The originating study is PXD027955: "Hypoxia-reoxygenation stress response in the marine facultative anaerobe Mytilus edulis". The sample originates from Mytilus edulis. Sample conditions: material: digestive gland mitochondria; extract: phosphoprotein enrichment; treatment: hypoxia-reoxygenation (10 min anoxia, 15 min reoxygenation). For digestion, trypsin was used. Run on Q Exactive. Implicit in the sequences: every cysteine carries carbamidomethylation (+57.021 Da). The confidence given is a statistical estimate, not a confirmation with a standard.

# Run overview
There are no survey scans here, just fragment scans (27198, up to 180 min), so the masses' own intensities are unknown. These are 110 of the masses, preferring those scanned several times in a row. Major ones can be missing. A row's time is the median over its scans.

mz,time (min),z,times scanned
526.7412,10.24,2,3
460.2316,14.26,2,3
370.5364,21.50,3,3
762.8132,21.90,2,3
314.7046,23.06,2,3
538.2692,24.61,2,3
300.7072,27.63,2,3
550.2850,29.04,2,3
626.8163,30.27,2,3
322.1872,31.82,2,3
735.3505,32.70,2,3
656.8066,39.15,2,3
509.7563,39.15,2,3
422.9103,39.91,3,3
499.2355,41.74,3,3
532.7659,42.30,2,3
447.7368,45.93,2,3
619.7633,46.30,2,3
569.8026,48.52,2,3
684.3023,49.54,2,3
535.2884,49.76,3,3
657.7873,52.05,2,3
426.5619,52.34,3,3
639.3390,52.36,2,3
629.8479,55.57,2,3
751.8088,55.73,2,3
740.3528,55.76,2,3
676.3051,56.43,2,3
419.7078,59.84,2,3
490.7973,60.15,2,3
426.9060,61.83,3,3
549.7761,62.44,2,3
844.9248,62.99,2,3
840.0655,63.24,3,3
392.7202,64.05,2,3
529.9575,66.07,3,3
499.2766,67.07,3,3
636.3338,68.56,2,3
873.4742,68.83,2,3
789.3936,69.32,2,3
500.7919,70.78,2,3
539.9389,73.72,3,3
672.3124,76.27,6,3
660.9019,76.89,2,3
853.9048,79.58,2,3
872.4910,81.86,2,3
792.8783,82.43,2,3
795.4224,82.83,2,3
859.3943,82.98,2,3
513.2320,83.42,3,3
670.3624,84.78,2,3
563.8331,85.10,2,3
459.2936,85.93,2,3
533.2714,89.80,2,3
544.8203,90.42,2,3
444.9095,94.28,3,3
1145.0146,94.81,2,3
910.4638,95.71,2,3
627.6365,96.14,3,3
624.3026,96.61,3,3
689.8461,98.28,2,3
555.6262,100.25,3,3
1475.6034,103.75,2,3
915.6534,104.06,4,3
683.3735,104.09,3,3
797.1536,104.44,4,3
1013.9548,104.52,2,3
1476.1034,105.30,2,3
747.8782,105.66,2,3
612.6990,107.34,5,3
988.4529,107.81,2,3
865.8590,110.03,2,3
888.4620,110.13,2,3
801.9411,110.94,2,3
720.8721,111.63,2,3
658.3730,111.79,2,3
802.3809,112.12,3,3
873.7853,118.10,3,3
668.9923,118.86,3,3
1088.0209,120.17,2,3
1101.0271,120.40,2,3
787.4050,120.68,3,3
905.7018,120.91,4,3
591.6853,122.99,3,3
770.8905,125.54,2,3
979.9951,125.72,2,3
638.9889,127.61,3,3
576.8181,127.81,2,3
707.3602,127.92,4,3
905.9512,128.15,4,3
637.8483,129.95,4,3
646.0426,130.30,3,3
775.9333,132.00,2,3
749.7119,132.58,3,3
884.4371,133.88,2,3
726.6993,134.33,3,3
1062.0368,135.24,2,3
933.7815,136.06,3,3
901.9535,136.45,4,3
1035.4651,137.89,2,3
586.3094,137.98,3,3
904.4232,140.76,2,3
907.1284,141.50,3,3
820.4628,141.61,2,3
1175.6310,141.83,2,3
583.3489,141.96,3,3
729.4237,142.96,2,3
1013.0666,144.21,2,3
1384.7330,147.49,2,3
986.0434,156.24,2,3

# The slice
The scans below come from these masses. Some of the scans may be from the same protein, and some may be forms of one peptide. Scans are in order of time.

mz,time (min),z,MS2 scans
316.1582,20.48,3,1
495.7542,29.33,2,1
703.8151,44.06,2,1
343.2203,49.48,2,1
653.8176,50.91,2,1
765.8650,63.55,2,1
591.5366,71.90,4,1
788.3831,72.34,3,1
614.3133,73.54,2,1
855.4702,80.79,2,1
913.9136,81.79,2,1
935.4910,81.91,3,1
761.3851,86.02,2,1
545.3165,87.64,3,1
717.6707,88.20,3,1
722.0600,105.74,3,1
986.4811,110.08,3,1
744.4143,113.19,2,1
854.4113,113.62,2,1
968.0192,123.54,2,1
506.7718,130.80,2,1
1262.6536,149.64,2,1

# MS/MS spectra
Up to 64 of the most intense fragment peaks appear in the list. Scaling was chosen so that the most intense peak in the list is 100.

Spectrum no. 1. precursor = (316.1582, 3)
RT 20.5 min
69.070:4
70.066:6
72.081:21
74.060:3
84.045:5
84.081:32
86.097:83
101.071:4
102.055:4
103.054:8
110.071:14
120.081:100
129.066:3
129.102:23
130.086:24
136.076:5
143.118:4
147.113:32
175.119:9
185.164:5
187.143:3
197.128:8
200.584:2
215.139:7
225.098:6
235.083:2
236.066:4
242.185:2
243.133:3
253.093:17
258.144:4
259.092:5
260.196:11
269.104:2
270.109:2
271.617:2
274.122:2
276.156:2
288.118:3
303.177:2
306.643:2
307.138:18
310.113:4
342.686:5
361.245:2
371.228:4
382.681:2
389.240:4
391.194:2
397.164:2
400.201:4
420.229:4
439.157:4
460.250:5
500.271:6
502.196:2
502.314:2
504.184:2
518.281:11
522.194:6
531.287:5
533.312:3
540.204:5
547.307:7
Fragment assignments:
immonium F: 120.081
immonium L/I: 86.097
y1: 147.113
immonium K-NH3: 84.081
y1-NH3: 130.086
y1-H2O: 129.102
internal DH: 253.093
immonium H: 110.071
y2: 260.196
internal TI-H2O: 197.128
internal TI: 215.139
y5: 547.307
internal DH-CO: 225.098
y6^2+: 342.686
immonium E-H2O: 84.045
y7^2+: 400.201
internal DHGE: 439.157
immonium E: 102.055
internal DHG: 310.113
internal GET: 288.118
y1^2+: 74.060
internal TI-CO: 187.143
internal GET-H2O: 270.109
b3^2+: 200.584
y3: 361.245
y2-H2O: 242.185
y7-H2O^2+: 391.194
What it could be:
1. FDHGETIK	confident, 98%
Source protein: SLC8A (MEDL_51639, A0A8S3U1S0)

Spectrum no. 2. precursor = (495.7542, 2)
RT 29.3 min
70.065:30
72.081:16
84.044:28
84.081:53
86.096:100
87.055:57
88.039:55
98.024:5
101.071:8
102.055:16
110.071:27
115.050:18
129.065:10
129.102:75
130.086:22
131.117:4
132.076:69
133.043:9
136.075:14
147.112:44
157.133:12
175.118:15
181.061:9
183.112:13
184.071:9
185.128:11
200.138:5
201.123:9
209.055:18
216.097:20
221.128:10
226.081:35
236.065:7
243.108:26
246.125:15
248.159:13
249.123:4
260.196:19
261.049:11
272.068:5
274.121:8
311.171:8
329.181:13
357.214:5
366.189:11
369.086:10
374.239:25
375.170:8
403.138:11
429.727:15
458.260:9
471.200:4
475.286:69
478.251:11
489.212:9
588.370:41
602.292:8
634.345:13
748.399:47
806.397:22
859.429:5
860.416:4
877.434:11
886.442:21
Fragment assignments:
immonium L/I: 86.096
y1-H2O: 129.102
y4: 475.286
a1: 87.055
immonium K-NH3: 84.081
y6: 748.399
y1: 147.112
y5: 588.370
b2-NH3: 226.081
immonium Q-NH3: 84.044
b2: 243.108
y3: 374.239
y1-NH3: 130.086
internal TN: 216.097
y2: 260.196
y7-H2O^2+: 429.727
internal CI-CO: 246.125
internal ITN: 329.181
y6-NH3^2+: 366.189
b3: 403.138
y4-NH3: 458.260
immonium C(cam): 133.043
internal CITN: 489.212
internal CIT: 375.170
internal ITN-H2O: 311.171
internal CI: 274.121
immonium Q: 101.071
y7-NH3: 859.429
y3-NH3: 357.214
What it could be:
1. NQCITNLK	confident, 99%
Source protein: Heat shock protein 88,97 kDa heat shock protein,Heat shock protein 105 kDa,Heat shock protein 110,Heat shock 70 kDa protein 4L,Heat shock 70 kDa protein 16,Heat shock 70 kDa protein 4 (MEDL_38161, A0A8S3T7F8)

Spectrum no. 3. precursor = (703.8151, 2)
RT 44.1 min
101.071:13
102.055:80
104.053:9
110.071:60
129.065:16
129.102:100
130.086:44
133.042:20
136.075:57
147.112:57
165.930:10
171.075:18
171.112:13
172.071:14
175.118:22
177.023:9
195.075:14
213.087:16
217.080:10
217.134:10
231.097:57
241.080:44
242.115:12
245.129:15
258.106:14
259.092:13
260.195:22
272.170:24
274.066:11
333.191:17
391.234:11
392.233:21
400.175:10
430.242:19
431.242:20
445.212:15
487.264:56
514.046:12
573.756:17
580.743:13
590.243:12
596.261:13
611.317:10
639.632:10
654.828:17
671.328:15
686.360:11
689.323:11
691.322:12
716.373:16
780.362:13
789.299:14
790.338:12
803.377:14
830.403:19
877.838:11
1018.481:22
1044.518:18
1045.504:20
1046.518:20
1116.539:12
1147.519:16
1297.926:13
Fragment assignments:
y1-H2O: 129.102
a1: 102.055
y1: 147.112
a2: 231.097
y4: 487.264
b2-H2O: 241.080
y1-NH3: 130.086
y9: 1018.481
y3: 430.242
y7: 830.403
y2: 333.191
y6: 716.373
y10: 1147.519
b2: 259.092
immonium Q: 101.071
What it could be:
1. EEESTNTQGPWK isolated at M+1	confident, 99%
Source protein: SVIL (MEDL_26651, A0A8S3S181)

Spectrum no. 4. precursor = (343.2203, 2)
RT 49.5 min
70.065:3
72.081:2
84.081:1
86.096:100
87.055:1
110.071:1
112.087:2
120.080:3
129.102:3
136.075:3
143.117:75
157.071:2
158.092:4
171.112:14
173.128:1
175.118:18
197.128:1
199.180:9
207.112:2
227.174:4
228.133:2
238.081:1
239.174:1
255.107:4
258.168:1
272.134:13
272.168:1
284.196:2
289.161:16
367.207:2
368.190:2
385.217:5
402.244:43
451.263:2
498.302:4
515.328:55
Fragment assignments: no ion series assigned
What it could be: none found

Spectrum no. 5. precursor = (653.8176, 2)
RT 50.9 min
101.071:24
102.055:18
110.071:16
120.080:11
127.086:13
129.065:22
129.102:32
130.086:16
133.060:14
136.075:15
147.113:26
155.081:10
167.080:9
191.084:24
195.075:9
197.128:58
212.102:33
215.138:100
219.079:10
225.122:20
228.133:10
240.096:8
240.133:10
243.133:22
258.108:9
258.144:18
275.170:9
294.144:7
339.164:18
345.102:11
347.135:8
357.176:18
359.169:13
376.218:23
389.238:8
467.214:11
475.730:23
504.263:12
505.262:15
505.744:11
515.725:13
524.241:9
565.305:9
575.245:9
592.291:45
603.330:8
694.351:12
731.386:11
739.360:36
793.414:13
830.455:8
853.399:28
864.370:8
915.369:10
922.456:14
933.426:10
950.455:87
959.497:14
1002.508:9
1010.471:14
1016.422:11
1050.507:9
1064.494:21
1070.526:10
Fragment assignments:
a2: 215.138
y8: 950.455
y5: 592.291
y6: 739.360
internal NP: 212.102
y1-H2O: 129.102
y7: 853.399
y1: 147.113
immonium Q: 101.071
y3: 376.218
y8^2+: 475.730
b2: 243.133
y9: 1064.494
b2-H2O: 225.122
a1: 102.055
y2-NH3: 258.144
b3: 357.176
b3-H2O: 339.164
y1-NH3: 130.086
y4: 505.262
internal PNF: 359.169
immonium F: 120.080
y8-NH3^2+: 467.214
internal IN: 228.133
y8-NH3: 933.426
internal PNFSE: 575.245
y2: 275.170
y9-NH3^2+: 524.241
What it could be:
1. EINPNFSETQK	confident, 99%
Source protein: Arpin (MEDL_53090, A0A8S3U5H9)

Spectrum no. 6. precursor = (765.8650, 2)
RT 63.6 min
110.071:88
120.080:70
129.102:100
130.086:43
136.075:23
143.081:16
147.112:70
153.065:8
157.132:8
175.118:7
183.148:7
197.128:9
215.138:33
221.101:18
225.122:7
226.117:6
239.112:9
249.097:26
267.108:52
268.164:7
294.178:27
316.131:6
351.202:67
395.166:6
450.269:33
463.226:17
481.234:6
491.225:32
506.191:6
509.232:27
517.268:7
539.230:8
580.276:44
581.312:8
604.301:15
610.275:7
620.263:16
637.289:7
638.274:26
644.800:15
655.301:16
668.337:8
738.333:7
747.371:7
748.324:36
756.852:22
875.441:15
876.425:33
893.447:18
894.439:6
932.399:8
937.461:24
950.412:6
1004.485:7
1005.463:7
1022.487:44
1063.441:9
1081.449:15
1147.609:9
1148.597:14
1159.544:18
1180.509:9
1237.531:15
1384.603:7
Fragment assignments:
y1-H2O: 129.102
immonium H: 110.071
immonium F: 120.080
y1: 147.112
y3: 351.202
internal EH: 267.108
y9: 1022.487
y10^2+: 580.276
y1-NH3: 130.086
b6-H2O: 748.324
y8-NH3: 876.425
y4: 450.269
a2: 215.138
b4-H2O: 491.225
b4: 509.232
y2: 294.178
internal EH-H2O: 249.097
b5: 638.274
p-H2O^2+: 756.852
y10: 1159.544
y8: 893.447
b5-H2O: 620.263
y11^2+: 644.800
y8-H2O: 875.441
b11: 1237.531
b9: 1081.449
b10: 1180.509
internal EH-CO: 239.112
b9-H2O: 1063.441
b8-H2O: 932.399
y6: 668.337
y5: 581.312
b12: 1384.603
b2-H2O: 225.122
y7-H2O: 747.371
b11-H2O^2+: 610.275
y9-H2O: 1004.485
y9-NH3: 1005.463
internal PSM: 316.131
internal QP: 226.117
a4: 481.234
internal HEQ: 395.166
b8: 950.412
What it could be:
1. ELEHEQPSMVGFK	confident, 99%
Source protein: SLC8A (MEDL_51639, A0A8S3U1S0)

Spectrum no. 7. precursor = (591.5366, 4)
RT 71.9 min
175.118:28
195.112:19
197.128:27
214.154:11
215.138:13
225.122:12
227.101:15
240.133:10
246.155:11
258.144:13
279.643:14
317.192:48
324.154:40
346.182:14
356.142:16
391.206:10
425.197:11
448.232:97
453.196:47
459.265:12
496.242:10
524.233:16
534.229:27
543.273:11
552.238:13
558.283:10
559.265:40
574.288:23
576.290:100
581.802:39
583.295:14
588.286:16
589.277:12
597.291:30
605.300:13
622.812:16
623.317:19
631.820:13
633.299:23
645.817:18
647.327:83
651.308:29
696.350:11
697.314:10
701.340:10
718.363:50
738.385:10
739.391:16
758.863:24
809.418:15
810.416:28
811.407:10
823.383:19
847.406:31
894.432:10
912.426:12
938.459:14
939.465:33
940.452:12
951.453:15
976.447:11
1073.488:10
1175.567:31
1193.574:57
Fragment assignments:
y5: 576.290
y4: 448.232
y6: 647.327
b11: 1193.574
y7: 718.363
y3: 317.192
internal PPEE: 453.196
internal PPE: 324.154
y5-NH3: 559.265
y8: 847.406
b11-H2O: 1175.567
b11^2+: 597.291
b6: 651.308
y1: 175.118
b5-H2O: 534.229
b14^2+: 758.863
b6-H2O: 633.299
b15^2+: 823.383
internal PP: 195.112
b12^2+: 645.817
internal PPEEA: 524.233
b11-H2O^2+: 588.286
internal PEE: 356.142
internal PE: 227.101
a2: 215.138
b5: 552.238
b2-H2O: 225.122
y2: 246.155
y9: 976.447
y7-NH3: 701.340
b8: 894.432
What it could be:
1. ELGHDVKDEGLPPEEAAQMAAR	confident, 99%
Source protein: SLC8A (MEDL_51639, A0A8S3U1S0)

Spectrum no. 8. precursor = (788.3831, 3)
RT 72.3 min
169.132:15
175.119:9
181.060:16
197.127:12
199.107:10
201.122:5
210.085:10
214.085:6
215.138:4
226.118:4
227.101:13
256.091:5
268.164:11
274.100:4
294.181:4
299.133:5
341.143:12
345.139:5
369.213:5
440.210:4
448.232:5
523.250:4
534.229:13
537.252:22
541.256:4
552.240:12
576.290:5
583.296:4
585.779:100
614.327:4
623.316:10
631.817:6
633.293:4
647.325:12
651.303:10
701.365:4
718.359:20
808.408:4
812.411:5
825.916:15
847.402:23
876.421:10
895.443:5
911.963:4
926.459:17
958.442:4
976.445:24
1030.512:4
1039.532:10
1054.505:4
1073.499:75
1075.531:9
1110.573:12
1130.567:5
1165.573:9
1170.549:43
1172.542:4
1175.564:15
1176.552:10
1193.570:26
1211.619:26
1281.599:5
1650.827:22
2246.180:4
The same neutral mass as scan 7, at another charge and at about the same time. Recurring here: that scan's b11, y1, y4, y5, y6, y7, y8 and y9.
Fragment assignments:
y11^2+: 585.779
y10: 1073.499
y11: 1170.549
b11: 1193.570
y9: 976.445
y8: 847.402
y10^2+: 537.252
y7: 718.359
b11-H2O: 1175.564
b5-H2O: 534.229
internal PE: 227.101
b5: 552.240
y6: 647.325
internal GLP: 268.164
b8-H2O: 876.421
b6: 651.303
b11-NH3: 1176.552
internal PE-CO: 199.107
a11: 1165.573
y1: 175.119
y4: 448.232
y5: 576.290
b6-H2O: 633.293
a2: 215.138
b18^2+: 958.442
What it could be:
1. ELGHDVKDEGLPPEEAAQMAAR	confident, 99%
Source protein: SLC8A (MEDL_51639, A0A8S3U1S0)

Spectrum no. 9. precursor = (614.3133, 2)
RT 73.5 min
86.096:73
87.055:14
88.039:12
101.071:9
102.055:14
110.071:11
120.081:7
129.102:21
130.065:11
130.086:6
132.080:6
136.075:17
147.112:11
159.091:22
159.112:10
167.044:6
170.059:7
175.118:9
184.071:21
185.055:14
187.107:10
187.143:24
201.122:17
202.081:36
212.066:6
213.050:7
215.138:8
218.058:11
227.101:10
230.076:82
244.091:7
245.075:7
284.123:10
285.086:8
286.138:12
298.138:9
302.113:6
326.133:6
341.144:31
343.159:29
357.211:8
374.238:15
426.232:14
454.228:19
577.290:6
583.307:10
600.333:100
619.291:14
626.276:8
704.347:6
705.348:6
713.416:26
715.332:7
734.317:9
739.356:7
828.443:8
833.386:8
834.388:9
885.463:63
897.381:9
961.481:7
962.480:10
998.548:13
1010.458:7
Fragment assignments:
y5: 600.333
b2: 230.076
immonium L/I: 86.096
y8: 885.463
a2: 202.081
internal PEN: 341.144
b3: 343.159
y6: 713.416
y1-H2O: 129.102
internal IPEN: 454.228
y3: 374.238
a1: 87.055
immonium E: 102.055
y9: 998.548
immonium D: 88.039
internal DIG: 286.138
y1: 147.112
internal PE: 227.101
y5-NH3: 583.307
y7: 828.443
y6^2+: 357.211
b2-NH3: 213.050
internal EN: 244.091
b3-NH3: 326.133
y1-NH3: 130.086
b2-H2O: 212.066
What it could be:
1. NDIGDIPENIK	confident, 99%
Source protein: SCRIB (MEDL_7236, A0A8S3QBG6)

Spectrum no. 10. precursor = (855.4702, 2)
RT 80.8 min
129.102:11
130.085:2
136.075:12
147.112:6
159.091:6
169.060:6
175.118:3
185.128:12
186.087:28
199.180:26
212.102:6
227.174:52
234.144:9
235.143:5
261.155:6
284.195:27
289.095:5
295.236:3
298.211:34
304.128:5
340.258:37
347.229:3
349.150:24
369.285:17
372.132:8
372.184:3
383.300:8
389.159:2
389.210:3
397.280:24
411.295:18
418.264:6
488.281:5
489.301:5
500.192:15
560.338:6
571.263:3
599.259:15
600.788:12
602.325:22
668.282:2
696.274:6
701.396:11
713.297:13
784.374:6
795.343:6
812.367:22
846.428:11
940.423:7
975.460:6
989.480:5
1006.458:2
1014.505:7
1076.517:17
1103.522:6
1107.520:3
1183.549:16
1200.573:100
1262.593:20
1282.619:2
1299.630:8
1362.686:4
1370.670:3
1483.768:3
Fragment assignments:
y10: 1200.573
b2: 227.174
b3: 340.258
internal LLA: 298.211
internal LAV: 284.195
a2: 199.180
internal LLAV: 397.280
y5: 602.325
b4: 411.295
y10-NH3: 1183.549
internal PNCQV: 599.259
internal PNCQ: 500.192
internal PNCQVN: 713.297
y10^2+: 600.788
internal LA: 185.128
y6: 701.396
y1-H2O: 129.102
a4: 383.300
internal PNC: 372.132
internal PN: 212.102
y1: 147.112
y9: 1103.522
y2: 261.155
y8: 989.480
y4: 488.281
internal CQ: 289.095
y3-NH3: 372.184
y12: 1370.670
y13: 1483.768
y3: 389.210
y1-NH3: 130.085
y11-NH3: 1282.619
What it could be:
1. ILLAVPNCQVNVQNK	confident, 99%
Source protein: Osteoclast-stimulating factor 1 (MEDL_43218, A0A8S3TJ56)

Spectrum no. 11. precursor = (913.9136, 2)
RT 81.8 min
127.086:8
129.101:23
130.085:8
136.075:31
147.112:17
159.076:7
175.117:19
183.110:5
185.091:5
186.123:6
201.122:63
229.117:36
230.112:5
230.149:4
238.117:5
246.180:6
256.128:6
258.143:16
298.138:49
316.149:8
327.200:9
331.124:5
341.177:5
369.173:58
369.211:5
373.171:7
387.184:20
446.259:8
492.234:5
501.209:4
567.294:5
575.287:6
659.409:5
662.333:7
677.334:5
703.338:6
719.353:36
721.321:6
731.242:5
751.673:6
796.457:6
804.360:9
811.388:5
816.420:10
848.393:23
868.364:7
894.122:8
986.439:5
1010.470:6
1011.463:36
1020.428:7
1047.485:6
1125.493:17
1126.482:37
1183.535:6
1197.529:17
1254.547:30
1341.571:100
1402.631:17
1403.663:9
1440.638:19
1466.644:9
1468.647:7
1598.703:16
Fragment assignments:
y13: 1341.571
a2: 201.122
b4-H2O: 369.173
b3-H2O: 298.138
y10: 1126.482
y9: 1011.463
y7: 719.353
b2: 229.117
immonium Y: 136.075
y12: 1254.547
y1-H2O: 129.101
y8: 848.393
b4: 387.184
y14: 1440.638
y1: 147.112
y11: 1197.529
internal SAV: 258.143
y16: 1598.703
b3: 316.149
y1-NH3: 130.085
y4: 446.259
internal SA: 159.076
y6: 662.333
internal SGAD: 331.124
What it could be:
1. DISAVSGADYEGSEGELK	confident, 99%
Source protein: SLC8A (MEDL_51639, A0A8S3U1S0)

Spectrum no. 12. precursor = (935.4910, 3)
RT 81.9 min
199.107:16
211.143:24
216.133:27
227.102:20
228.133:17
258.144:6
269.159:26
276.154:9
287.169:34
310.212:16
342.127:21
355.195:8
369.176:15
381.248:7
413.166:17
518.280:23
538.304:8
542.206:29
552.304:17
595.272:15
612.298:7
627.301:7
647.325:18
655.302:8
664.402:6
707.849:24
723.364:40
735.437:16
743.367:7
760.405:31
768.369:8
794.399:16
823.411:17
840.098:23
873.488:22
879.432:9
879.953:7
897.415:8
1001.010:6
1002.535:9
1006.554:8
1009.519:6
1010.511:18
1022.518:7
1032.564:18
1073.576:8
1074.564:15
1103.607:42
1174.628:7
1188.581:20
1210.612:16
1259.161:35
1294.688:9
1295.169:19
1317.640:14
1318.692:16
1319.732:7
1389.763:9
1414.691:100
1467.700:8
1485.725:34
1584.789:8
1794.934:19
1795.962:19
Fragment assignments:
y12: 1414.691
y23^2+: 1259.161
y13: 1485.725
b3: 287.169
y6: 760.405
internal PEDAE: 542.206
b2: 216.133
b3-H2O: 269.159
internal PL: 211.143
y12^2+: 707.849
y4: 518.280
y7: 873.488
internal PED: 342.127
y10: 1188.581
internal PE: 227.102
y16: 1794.934
y5: 647.325
internal APED: 413.166
b2-NH3: 199.107
internal PLV: 310.212
y22^2+: 1210.612
internal PPSS: 369.176
internal PPSSPE: 595.272
y11: 1317.640
y2: 276.154
b14: 1389.763
y8: 1002.535
internal PEK: 355.195
y9: 1073.576
y13-H2O: 1467.700
y14: 1584.789
y13^2+: 743.367
internal PLVA: 381.248
b20^2+: 1022.518
internal PEKPLV: 664.402
b10: 1009.519
y2-H2O: 258.144
What it could be:
1. SKAPPSSPEKPLVAPEDAEIIEIEEK isolated at M+1	confident, 99%
Source protein: AQP4 (MEDL_45164, A0A8S3TG22)

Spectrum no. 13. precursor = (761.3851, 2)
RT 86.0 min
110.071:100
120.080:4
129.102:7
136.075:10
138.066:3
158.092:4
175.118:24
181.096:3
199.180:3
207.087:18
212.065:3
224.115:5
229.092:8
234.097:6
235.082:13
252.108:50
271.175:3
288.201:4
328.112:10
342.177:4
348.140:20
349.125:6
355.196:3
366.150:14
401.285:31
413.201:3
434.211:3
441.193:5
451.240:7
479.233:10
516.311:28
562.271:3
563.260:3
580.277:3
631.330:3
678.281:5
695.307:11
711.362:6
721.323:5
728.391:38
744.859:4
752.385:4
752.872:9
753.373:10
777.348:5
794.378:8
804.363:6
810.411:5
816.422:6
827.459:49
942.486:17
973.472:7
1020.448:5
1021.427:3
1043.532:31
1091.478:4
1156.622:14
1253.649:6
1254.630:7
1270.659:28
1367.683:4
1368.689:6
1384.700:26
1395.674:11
Fragment assignments:
immonium H: 110.071
b2: 252.108
y7: 827.459
y6: 728.391
y9: 1043.532
y3: 401.285
y4: 516.311
y11: 1270.659
y12: 1384.700
y1: 175.118
b3-H2O: 348.140
y8: 942.486
b3: 366.150
y10: 1156.622
b2-NH3: 235.082
b6: 695.307
p-NH3^2+ isotope: 753.373
internal PDD: 328.112
b4: 479.233
p-NH3^2+: 752.872
internal NN: 229.092
b7: 794.378
a4: 451.240
b2-H2O: 234.097
y12-NH3 isotope: 1368.689
y6-NH3: 711.362
b3-NH3: 349.125
b7-NH3: 777.348
a2: 224.115
internal PDDI: 441.193
b6-NH3: 678.281
y1-NH3: 158.092
internal NNL: 342.177
y12-NH3: 1367.683
p-H2O^2+: 752.385
y2: 288.201
b5-NH3: 563.260
b5: 580.277
b5-H2O: 562.271
y2-NH3: 271.175
internal TDVP: 413.201
What it could be:
1. HNNLTDVPDDILR	confident, 99%
Source protein: SCRIB (MEDL_7236, A0A8S3QBG6)

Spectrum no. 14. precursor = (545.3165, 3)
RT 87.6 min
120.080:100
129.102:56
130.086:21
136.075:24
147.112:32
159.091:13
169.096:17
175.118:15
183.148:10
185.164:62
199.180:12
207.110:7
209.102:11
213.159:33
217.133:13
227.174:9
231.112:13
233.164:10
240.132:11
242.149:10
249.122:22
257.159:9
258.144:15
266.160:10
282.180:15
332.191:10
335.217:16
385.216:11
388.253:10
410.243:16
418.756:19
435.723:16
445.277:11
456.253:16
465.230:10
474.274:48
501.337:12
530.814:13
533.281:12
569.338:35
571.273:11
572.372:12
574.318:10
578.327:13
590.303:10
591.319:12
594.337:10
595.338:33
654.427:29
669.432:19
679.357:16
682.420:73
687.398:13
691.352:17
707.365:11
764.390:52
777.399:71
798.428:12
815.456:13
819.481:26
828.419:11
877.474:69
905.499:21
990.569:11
Fragment assignments:
b6: 682.420
y1-H2O: 129.102
b8^2+: 474.274
b5: 569.338
b10^2+: 595.338
y1: 147.112
a6: 654.427
b7: 819.481
y1-NH3: 130.086
b7^2+: 410.243
b4: 456.253
y2-NH3: 258.144
b9^2+: 530.814
y6: 687.398
y7: 815.456
y7-NH3: 798.428
b3: 385.216
y4: 445.277
y5: 574.318
y3: 332.191
y2-H2O: 257.159
What it could be:
1. RIDALLHQIELGQK	confident, 99%
Source protein: PITRM1 (MEDL_12294, A0A8S3QKX2)

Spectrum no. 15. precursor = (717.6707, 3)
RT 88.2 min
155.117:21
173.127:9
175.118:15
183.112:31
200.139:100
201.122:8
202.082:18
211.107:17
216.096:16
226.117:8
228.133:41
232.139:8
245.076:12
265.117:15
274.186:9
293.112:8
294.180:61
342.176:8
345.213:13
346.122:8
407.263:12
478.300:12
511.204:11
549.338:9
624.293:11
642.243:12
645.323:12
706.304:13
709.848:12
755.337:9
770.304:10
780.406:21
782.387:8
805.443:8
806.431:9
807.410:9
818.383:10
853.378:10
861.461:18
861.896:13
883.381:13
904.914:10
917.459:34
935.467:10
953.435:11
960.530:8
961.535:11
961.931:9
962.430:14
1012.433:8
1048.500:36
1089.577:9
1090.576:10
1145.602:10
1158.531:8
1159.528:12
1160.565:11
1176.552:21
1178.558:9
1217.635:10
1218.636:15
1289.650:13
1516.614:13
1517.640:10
Fragment assignments: no ion series assigned
What it could be: not identified

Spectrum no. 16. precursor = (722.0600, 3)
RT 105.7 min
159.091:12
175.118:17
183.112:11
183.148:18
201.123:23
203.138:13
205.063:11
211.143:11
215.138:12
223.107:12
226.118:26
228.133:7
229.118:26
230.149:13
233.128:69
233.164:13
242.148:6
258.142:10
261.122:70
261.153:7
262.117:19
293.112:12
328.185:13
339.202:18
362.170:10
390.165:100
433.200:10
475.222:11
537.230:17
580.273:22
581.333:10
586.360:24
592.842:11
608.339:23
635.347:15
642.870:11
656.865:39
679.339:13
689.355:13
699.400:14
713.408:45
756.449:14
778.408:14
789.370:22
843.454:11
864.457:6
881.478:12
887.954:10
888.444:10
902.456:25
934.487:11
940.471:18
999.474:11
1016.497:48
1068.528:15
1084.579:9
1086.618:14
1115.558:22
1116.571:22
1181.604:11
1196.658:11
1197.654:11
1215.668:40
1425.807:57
Fragment assignments:
internal PYE: 390.165
b12: 1425.807
b12^2+: 713.408
b10: 1215.668
b11^2+: 656.865
b10^2+: 608.339
internal PQI: 339.202
internal PYEF: 537.230
b5: 635.347
b9: 1086.618
b2: 230.149
y2: 203.138
b10-H2O: 1197.654
b14^2+: 843.454
What it could be:
1. TKYNKPQILEPIPYEFIA	probable, 90%
Source protein: Large ribosomal subunit protein eL21 (MEDL_38695, A0A8S3T170)

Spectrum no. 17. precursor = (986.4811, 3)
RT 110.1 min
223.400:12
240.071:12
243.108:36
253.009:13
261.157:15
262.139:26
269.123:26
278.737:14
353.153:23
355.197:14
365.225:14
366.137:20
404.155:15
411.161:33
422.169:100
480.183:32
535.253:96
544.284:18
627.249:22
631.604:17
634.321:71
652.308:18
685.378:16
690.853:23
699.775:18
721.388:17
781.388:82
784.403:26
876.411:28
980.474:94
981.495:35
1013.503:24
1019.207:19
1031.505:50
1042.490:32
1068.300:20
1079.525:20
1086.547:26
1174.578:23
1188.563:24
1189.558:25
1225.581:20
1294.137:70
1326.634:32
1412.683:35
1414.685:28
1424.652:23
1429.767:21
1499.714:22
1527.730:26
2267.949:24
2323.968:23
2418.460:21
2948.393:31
Fragment assignments:
y3: 422.169
y4: 535.253
p-NH3^3+: 980.474
y6: 781.388
y5: 634.321
b3: 243.108
y12: 1412.683
y8: 981.495
b5-NH3: 411.161
b13-NH3: 1326.634
y26^2+: 1414.685
internal PGN: 269.123
y2: 262.139
b10-NH3: 1013.503
b4-H2O: 353.153
y13: 1499.714
b21-H2O^2+: 1079.525
y3-H2O: 404.155
internal FL: 261.157
What it could be:
1. QGGQGSFLVRPSENSPGNYSLFVLCDK isolated at M+1	possible, 55%
2. QGGQGSFLVRPSEN[Deamidated]SPGNYSLFVLCDK	unlikely, 35%
Source protein: RASA1 (MEDL_58062, A0A8S3UQZ3)

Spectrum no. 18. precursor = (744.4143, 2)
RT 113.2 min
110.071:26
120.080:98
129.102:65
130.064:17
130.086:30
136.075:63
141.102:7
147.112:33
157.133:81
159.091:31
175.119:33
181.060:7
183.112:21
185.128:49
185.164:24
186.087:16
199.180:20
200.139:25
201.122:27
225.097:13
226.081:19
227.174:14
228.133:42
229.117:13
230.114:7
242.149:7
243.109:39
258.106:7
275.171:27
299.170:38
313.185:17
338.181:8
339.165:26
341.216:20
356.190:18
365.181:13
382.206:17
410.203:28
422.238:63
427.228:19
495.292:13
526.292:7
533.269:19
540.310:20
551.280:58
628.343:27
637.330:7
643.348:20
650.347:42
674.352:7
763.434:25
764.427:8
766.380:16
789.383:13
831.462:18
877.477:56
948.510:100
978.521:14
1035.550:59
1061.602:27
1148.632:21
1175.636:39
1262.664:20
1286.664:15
Fragment assignments:
y9: 948.510
immonium F: 120.080
a2: 157.133
y1-H2O: 129.102
y4: 422.238
y5: 551.280
y8: 877.477
b2: 185.128
y6: 650.347
internal NL: 228.133
internal QN: 243.109
y11: 1175.636
internal NLA: 299.170
y1: 147.112
y1-NH3: 130.086
b4-NH3: 410.203
y3: 275.171
y10: 1061.602
y2-NH3: 201.122
y7: 763.434
y2-H2O: 200.139
y12-H2O^2+: 643.348
b5: 540.310
b4: 427.228
y5-H2O: 533.269
internal LQN: 356.190
b3: 313.185
internal AN: 186.087
y12-NH3: 1286.664
internal VE: 229.117
internal LQ: 242.149
What it could be:
1. ALQNLANLVEFGAK	confident, 99%
Source protein: RASA1 (MEDL_58062, A0A8S3UQZ3)

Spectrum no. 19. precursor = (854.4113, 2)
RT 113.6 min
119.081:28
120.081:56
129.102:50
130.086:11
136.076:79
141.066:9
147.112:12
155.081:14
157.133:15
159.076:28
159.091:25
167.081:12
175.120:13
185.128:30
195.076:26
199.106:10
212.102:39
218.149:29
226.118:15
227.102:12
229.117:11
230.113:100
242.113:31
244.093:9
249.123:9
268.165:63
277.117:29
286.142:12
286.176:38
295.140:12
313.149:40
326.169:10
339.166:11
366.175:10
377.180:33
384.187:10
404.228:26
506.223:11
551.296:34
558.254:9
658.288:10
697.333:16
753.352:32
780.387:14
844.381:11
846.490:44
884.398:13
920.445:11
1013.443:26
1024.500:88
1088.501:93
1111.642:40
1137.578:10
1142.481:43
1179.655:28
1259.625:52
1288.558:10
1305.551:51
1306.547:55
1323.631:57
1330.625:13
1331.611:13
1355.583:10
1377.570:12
Fragment assignments:
b2: 230.113
y9: 1088.501
y9-CH4SO: 1024.500
immonium Y: 136.076
immonium F: 120.081
y1-H2O: 129.102
b2-H2O: 212.102
b3: 377.180
y7-CH4SO: 780.387
y11: 1330.625
y1: 147.112
b4: 506.223
y1-NH3: 130.086
y7: 844.381
y5: 658.288
What it could be:
1. TQFELPFSVNYM[Oxidation]SK isolated at M+1	confident, 99%
Source protein: PITRM1 (MEDL_12294, A0A8S3QKX2)

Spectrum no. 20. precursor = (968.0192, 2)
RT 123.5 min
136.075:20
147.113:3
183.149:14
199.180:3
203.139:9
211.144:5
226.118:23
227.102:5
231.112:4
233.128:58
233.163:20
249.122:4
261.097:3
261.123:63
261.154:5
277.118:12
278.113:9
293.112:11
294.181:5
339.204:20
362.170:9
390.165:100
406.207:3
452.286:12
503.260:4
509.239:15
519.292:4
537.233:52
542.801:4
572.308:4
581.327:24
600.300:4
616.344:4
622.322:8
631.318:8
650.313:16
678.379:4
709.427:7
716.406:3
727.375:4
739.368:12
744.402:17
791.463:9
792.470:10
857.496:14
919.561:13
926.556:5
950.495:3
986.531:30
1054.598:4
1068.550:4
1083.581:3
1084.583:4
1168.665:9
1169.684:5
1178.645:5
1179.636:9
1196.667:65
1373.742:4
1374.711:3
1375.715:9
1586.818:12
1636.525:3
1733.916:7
Compared with scan 16, the neutral mass is about 229.13 Da lighter. Shared peaks include scan 16's y2. Shifted by that mass: scan 16's b5 to 406.207 (b3 here), b9 to 857.496 (b7 here), b10 to 986.531 (b8 here), b12 to 1196.667 (b10 here).
Fragment assignments:
internal PYE: 390.165
b10: 1196.667
internal PYEF: 537.233
b8: 986.531
internal PQILE: 581.327
internal PQI: 339.204
immonium Y: 136.075
b6: 744.402
internal PYEFI: 650.313
b7: 857.496
internal PQIL: 452.286
y6: 739.368
a10: 1168.665
b10-NH3: 1179.636
y2: 203.139
b2: 278.113
b5: 631.318
b10-H2O: 1178.645
internal PQILEP: 678.379
internal PIPYE: 600.300
b4: 503.260
b9 isotope: 1084.583
b6-NH3: 727.375
a6: 716.406
b3: 406.207
b9: 1083.581
What it could be:
1. YNKPQILEPIPYEFIA	confident, 99%
Source protein: Large ribosomal subunit protein eL21 (MEDL_38695, A0A8S3T170)

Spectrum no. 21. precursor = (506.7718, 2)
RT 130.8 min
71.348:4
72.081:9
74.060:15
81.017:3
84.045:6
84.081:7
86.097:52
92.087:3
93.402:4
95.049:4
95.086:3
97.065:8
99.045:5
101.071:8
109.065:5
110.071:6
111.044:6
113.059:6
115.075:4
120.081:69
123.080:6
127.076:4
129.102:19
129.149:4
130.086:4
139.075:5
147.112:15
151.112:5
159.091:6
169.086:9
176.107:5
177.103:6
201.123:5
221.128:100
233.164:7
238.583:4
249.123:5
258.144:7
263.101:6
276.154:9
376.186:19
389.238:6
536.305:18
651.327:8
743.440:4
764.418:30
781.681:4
Fragment assignments:
a2: 221.128
immonium F: 120.081
immonium L/I: 86.097
y6: 764.418
internal FLD: 376.186
y1-H2O: 129.102
y4: 536.305
a1: 74.060
y1: 147.112
y2: 276.154
y5: 651.327
y2-H2O: 258.144
immonium K-NH3: 84.081
internal DF: 263.101
immonium E-H2O: 84.045
y3: 389.238
b2: 249.123
y1-NH3: 130.086
What it could be:
1. TFLDFLEK	confident, 99%
Source protein: MRPP3 (MEDL_52981, A0A8S3UHM4)

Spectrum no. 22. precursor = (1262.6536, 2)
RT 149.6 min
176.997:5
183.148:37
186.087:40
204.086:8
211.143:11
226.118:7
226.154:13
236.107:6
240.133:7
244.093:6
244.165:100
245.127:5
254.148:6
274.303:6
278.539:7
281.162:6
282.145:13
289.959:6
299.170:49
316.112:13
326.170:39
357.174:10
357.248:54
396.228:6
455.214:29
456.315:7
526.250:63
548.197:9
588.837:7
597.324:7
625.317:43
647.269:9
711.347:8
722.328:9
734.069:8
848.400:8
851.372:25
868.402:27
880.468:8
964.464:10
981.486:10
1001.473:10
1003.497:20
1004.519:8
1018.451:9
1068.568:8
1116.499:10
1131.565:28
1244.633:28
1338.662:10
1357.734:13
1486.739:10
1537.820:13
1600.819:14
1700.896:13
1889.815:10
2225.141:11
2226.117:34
Fragment assignments:
y2: 244.165
internal PIDEA: 526.250
y3: 357.248
b3: 299.170
internal PIDEAV: 625.317
b2: 186.087
internal PID: 326.170
internal PIDE: 455.214
y10: 1131.565
y14: 1600.819
y2-H2O: 226.154
y12: 1357.734
b3-NH3: 282.145
internal DEA: 316.112
y20: 2225.141
internal NEL: 357.174
y4: 456.315
b3-H2O: 281.162
What it could be:
1. NAIPIDEAVNELLQDGDM[Oxidation]IVIPK isolated at M+1	confident, 98%
Source protein: AQP1 (MEDL_30499, A0A8S3S6R5)

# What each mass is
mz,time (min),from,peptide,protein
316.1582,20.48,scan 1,FDHGETIK,SLC8A (A0A8S3U1S0)
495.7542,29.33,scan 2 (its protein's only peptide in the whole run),NQCITNLK,"Heat shock protein 88,97 kDa heat shock protein,Heat shock protein 105 kDa,Heat shock protein 110,Heat shock 70 kDa protein 4L,Heat shock 70 kDa protein 16,Heat shock 70 kDa protein 4 (A0A8S3T7F8) (rests on one peptide)"
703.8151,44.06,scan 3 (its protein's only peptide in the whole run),EEESTNTQGPWK isolated at M+1,SVIL (A0A8S3S181) (rests on one peptide)
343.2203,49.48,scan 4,unknown,-
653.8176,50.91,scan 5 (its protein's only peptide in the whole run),EINPNFSETQK,Arpin (A0A8S3U5H9) (rests on one peptide)
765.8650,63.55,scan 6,ELEHEQPSMVGFK,SLC8A (A0A8S3U1S0)
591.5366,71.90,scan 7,ELGHDVKDEGLPPEEAAQMAAR,SLC8A (A0A8S3U1S0)
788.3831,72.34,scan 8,ELGHDVKDEGLPPEEAAQMAAR,SLC8A (A0A8S3U1S0)
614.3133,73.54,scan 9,NDIGDIPENIK,SCRIB (A0A8S3QBG6)
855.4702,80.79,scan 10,ILLAVPNCQVNVQNK,Osteoclast-stimulating factor 1 (A0A8S3TJ56)
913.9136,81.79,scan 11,DISAVSGADYEGSEGELK,SLC8A (A0A8S3U1S0)
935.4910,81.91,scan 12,SKAPPSSPEKPLVAPEDAEIIEIEEK isolated at M+1,AQP4 (A0A8S3TG22)
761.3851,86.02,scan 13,HNNLTDVPDDILR,SCRIB (A0A8S3QBG6)
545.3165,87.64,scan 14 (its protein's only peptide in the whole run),RIDALLHQIELGQK,PITRM1 (A0A8S3QKX2) (rests on one peptide)
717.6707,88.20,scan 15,unknown,-
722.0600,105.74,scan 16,TKYNKPQILEPIPYEFIA,Large ribosomal subunit protein eL21 (A0A8S3T170)
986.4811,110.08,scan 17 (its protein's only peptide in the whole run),QGGQGSFLVRPSENSPGNYSLFVLCDK isolated at M+1 (uncertain),RASA1 (A0A8S3UQZ3) (rests on one peptide)
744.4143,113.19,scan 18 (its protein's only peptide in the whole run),ALQNLANLVEFGAK,RASA1 (A0A8S3UQZ3) (rests on one peptide)
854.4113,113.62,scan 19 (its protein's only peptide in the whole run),TQFELPFSVNYM[Oxidation]SK isolated at M+1,PITRM1 (A0A8S3QKX2) (rests on one peptide)
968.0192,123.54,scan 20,YNKPQILEPIPYEFIA,Large ribosomal subunit protein eL21 (A0A8S3T170)
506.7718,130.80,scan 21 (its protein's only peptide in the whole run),TFLDFLEK,MRPP3 (A0A8S3UHM4) (rests on one peptide)
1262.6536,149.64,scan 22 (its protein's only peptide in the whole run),NAIPIDEAVNELLQDGDM[Oxidation]IVIPK isolated at M+1,AQP1 (A0A8S3S6R5) (rests on one peptide)

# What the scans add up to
- Scans 1, 6, 7, 8 and 11: 4 peptides of SLC8A (MEDL_51639, A0A8S3U1S0). These scans cover residues 180-192, 223-244 and 470-495 of its 762 residues.
- Scans 9 and 13: 2 peptides of SCRIB (MEDL_7236, A0A8S3QBG6). These scans cover residues 22-34 and 93-103 of its 230 residues.
- Scans 14 and 19: 2 peptides of PITRM1 (MEDL_12294, A0A8S3QKX2). These scans cover residues 346-359 and 680-693 of its 862 residues.
- Scans 16 and 20: 2 peptides of Large ribosomal subunit protein eL21 (MEDL_38695, A0A8S3T170). These scans cover residues 143-160 of its 160 residues.
- Scans 17 and 18: 2 peptides of RASA1 (MEDL_58062, A0A8S3UQZ3). These scans cover residues 235-261 and 795-808 of its 879 residues.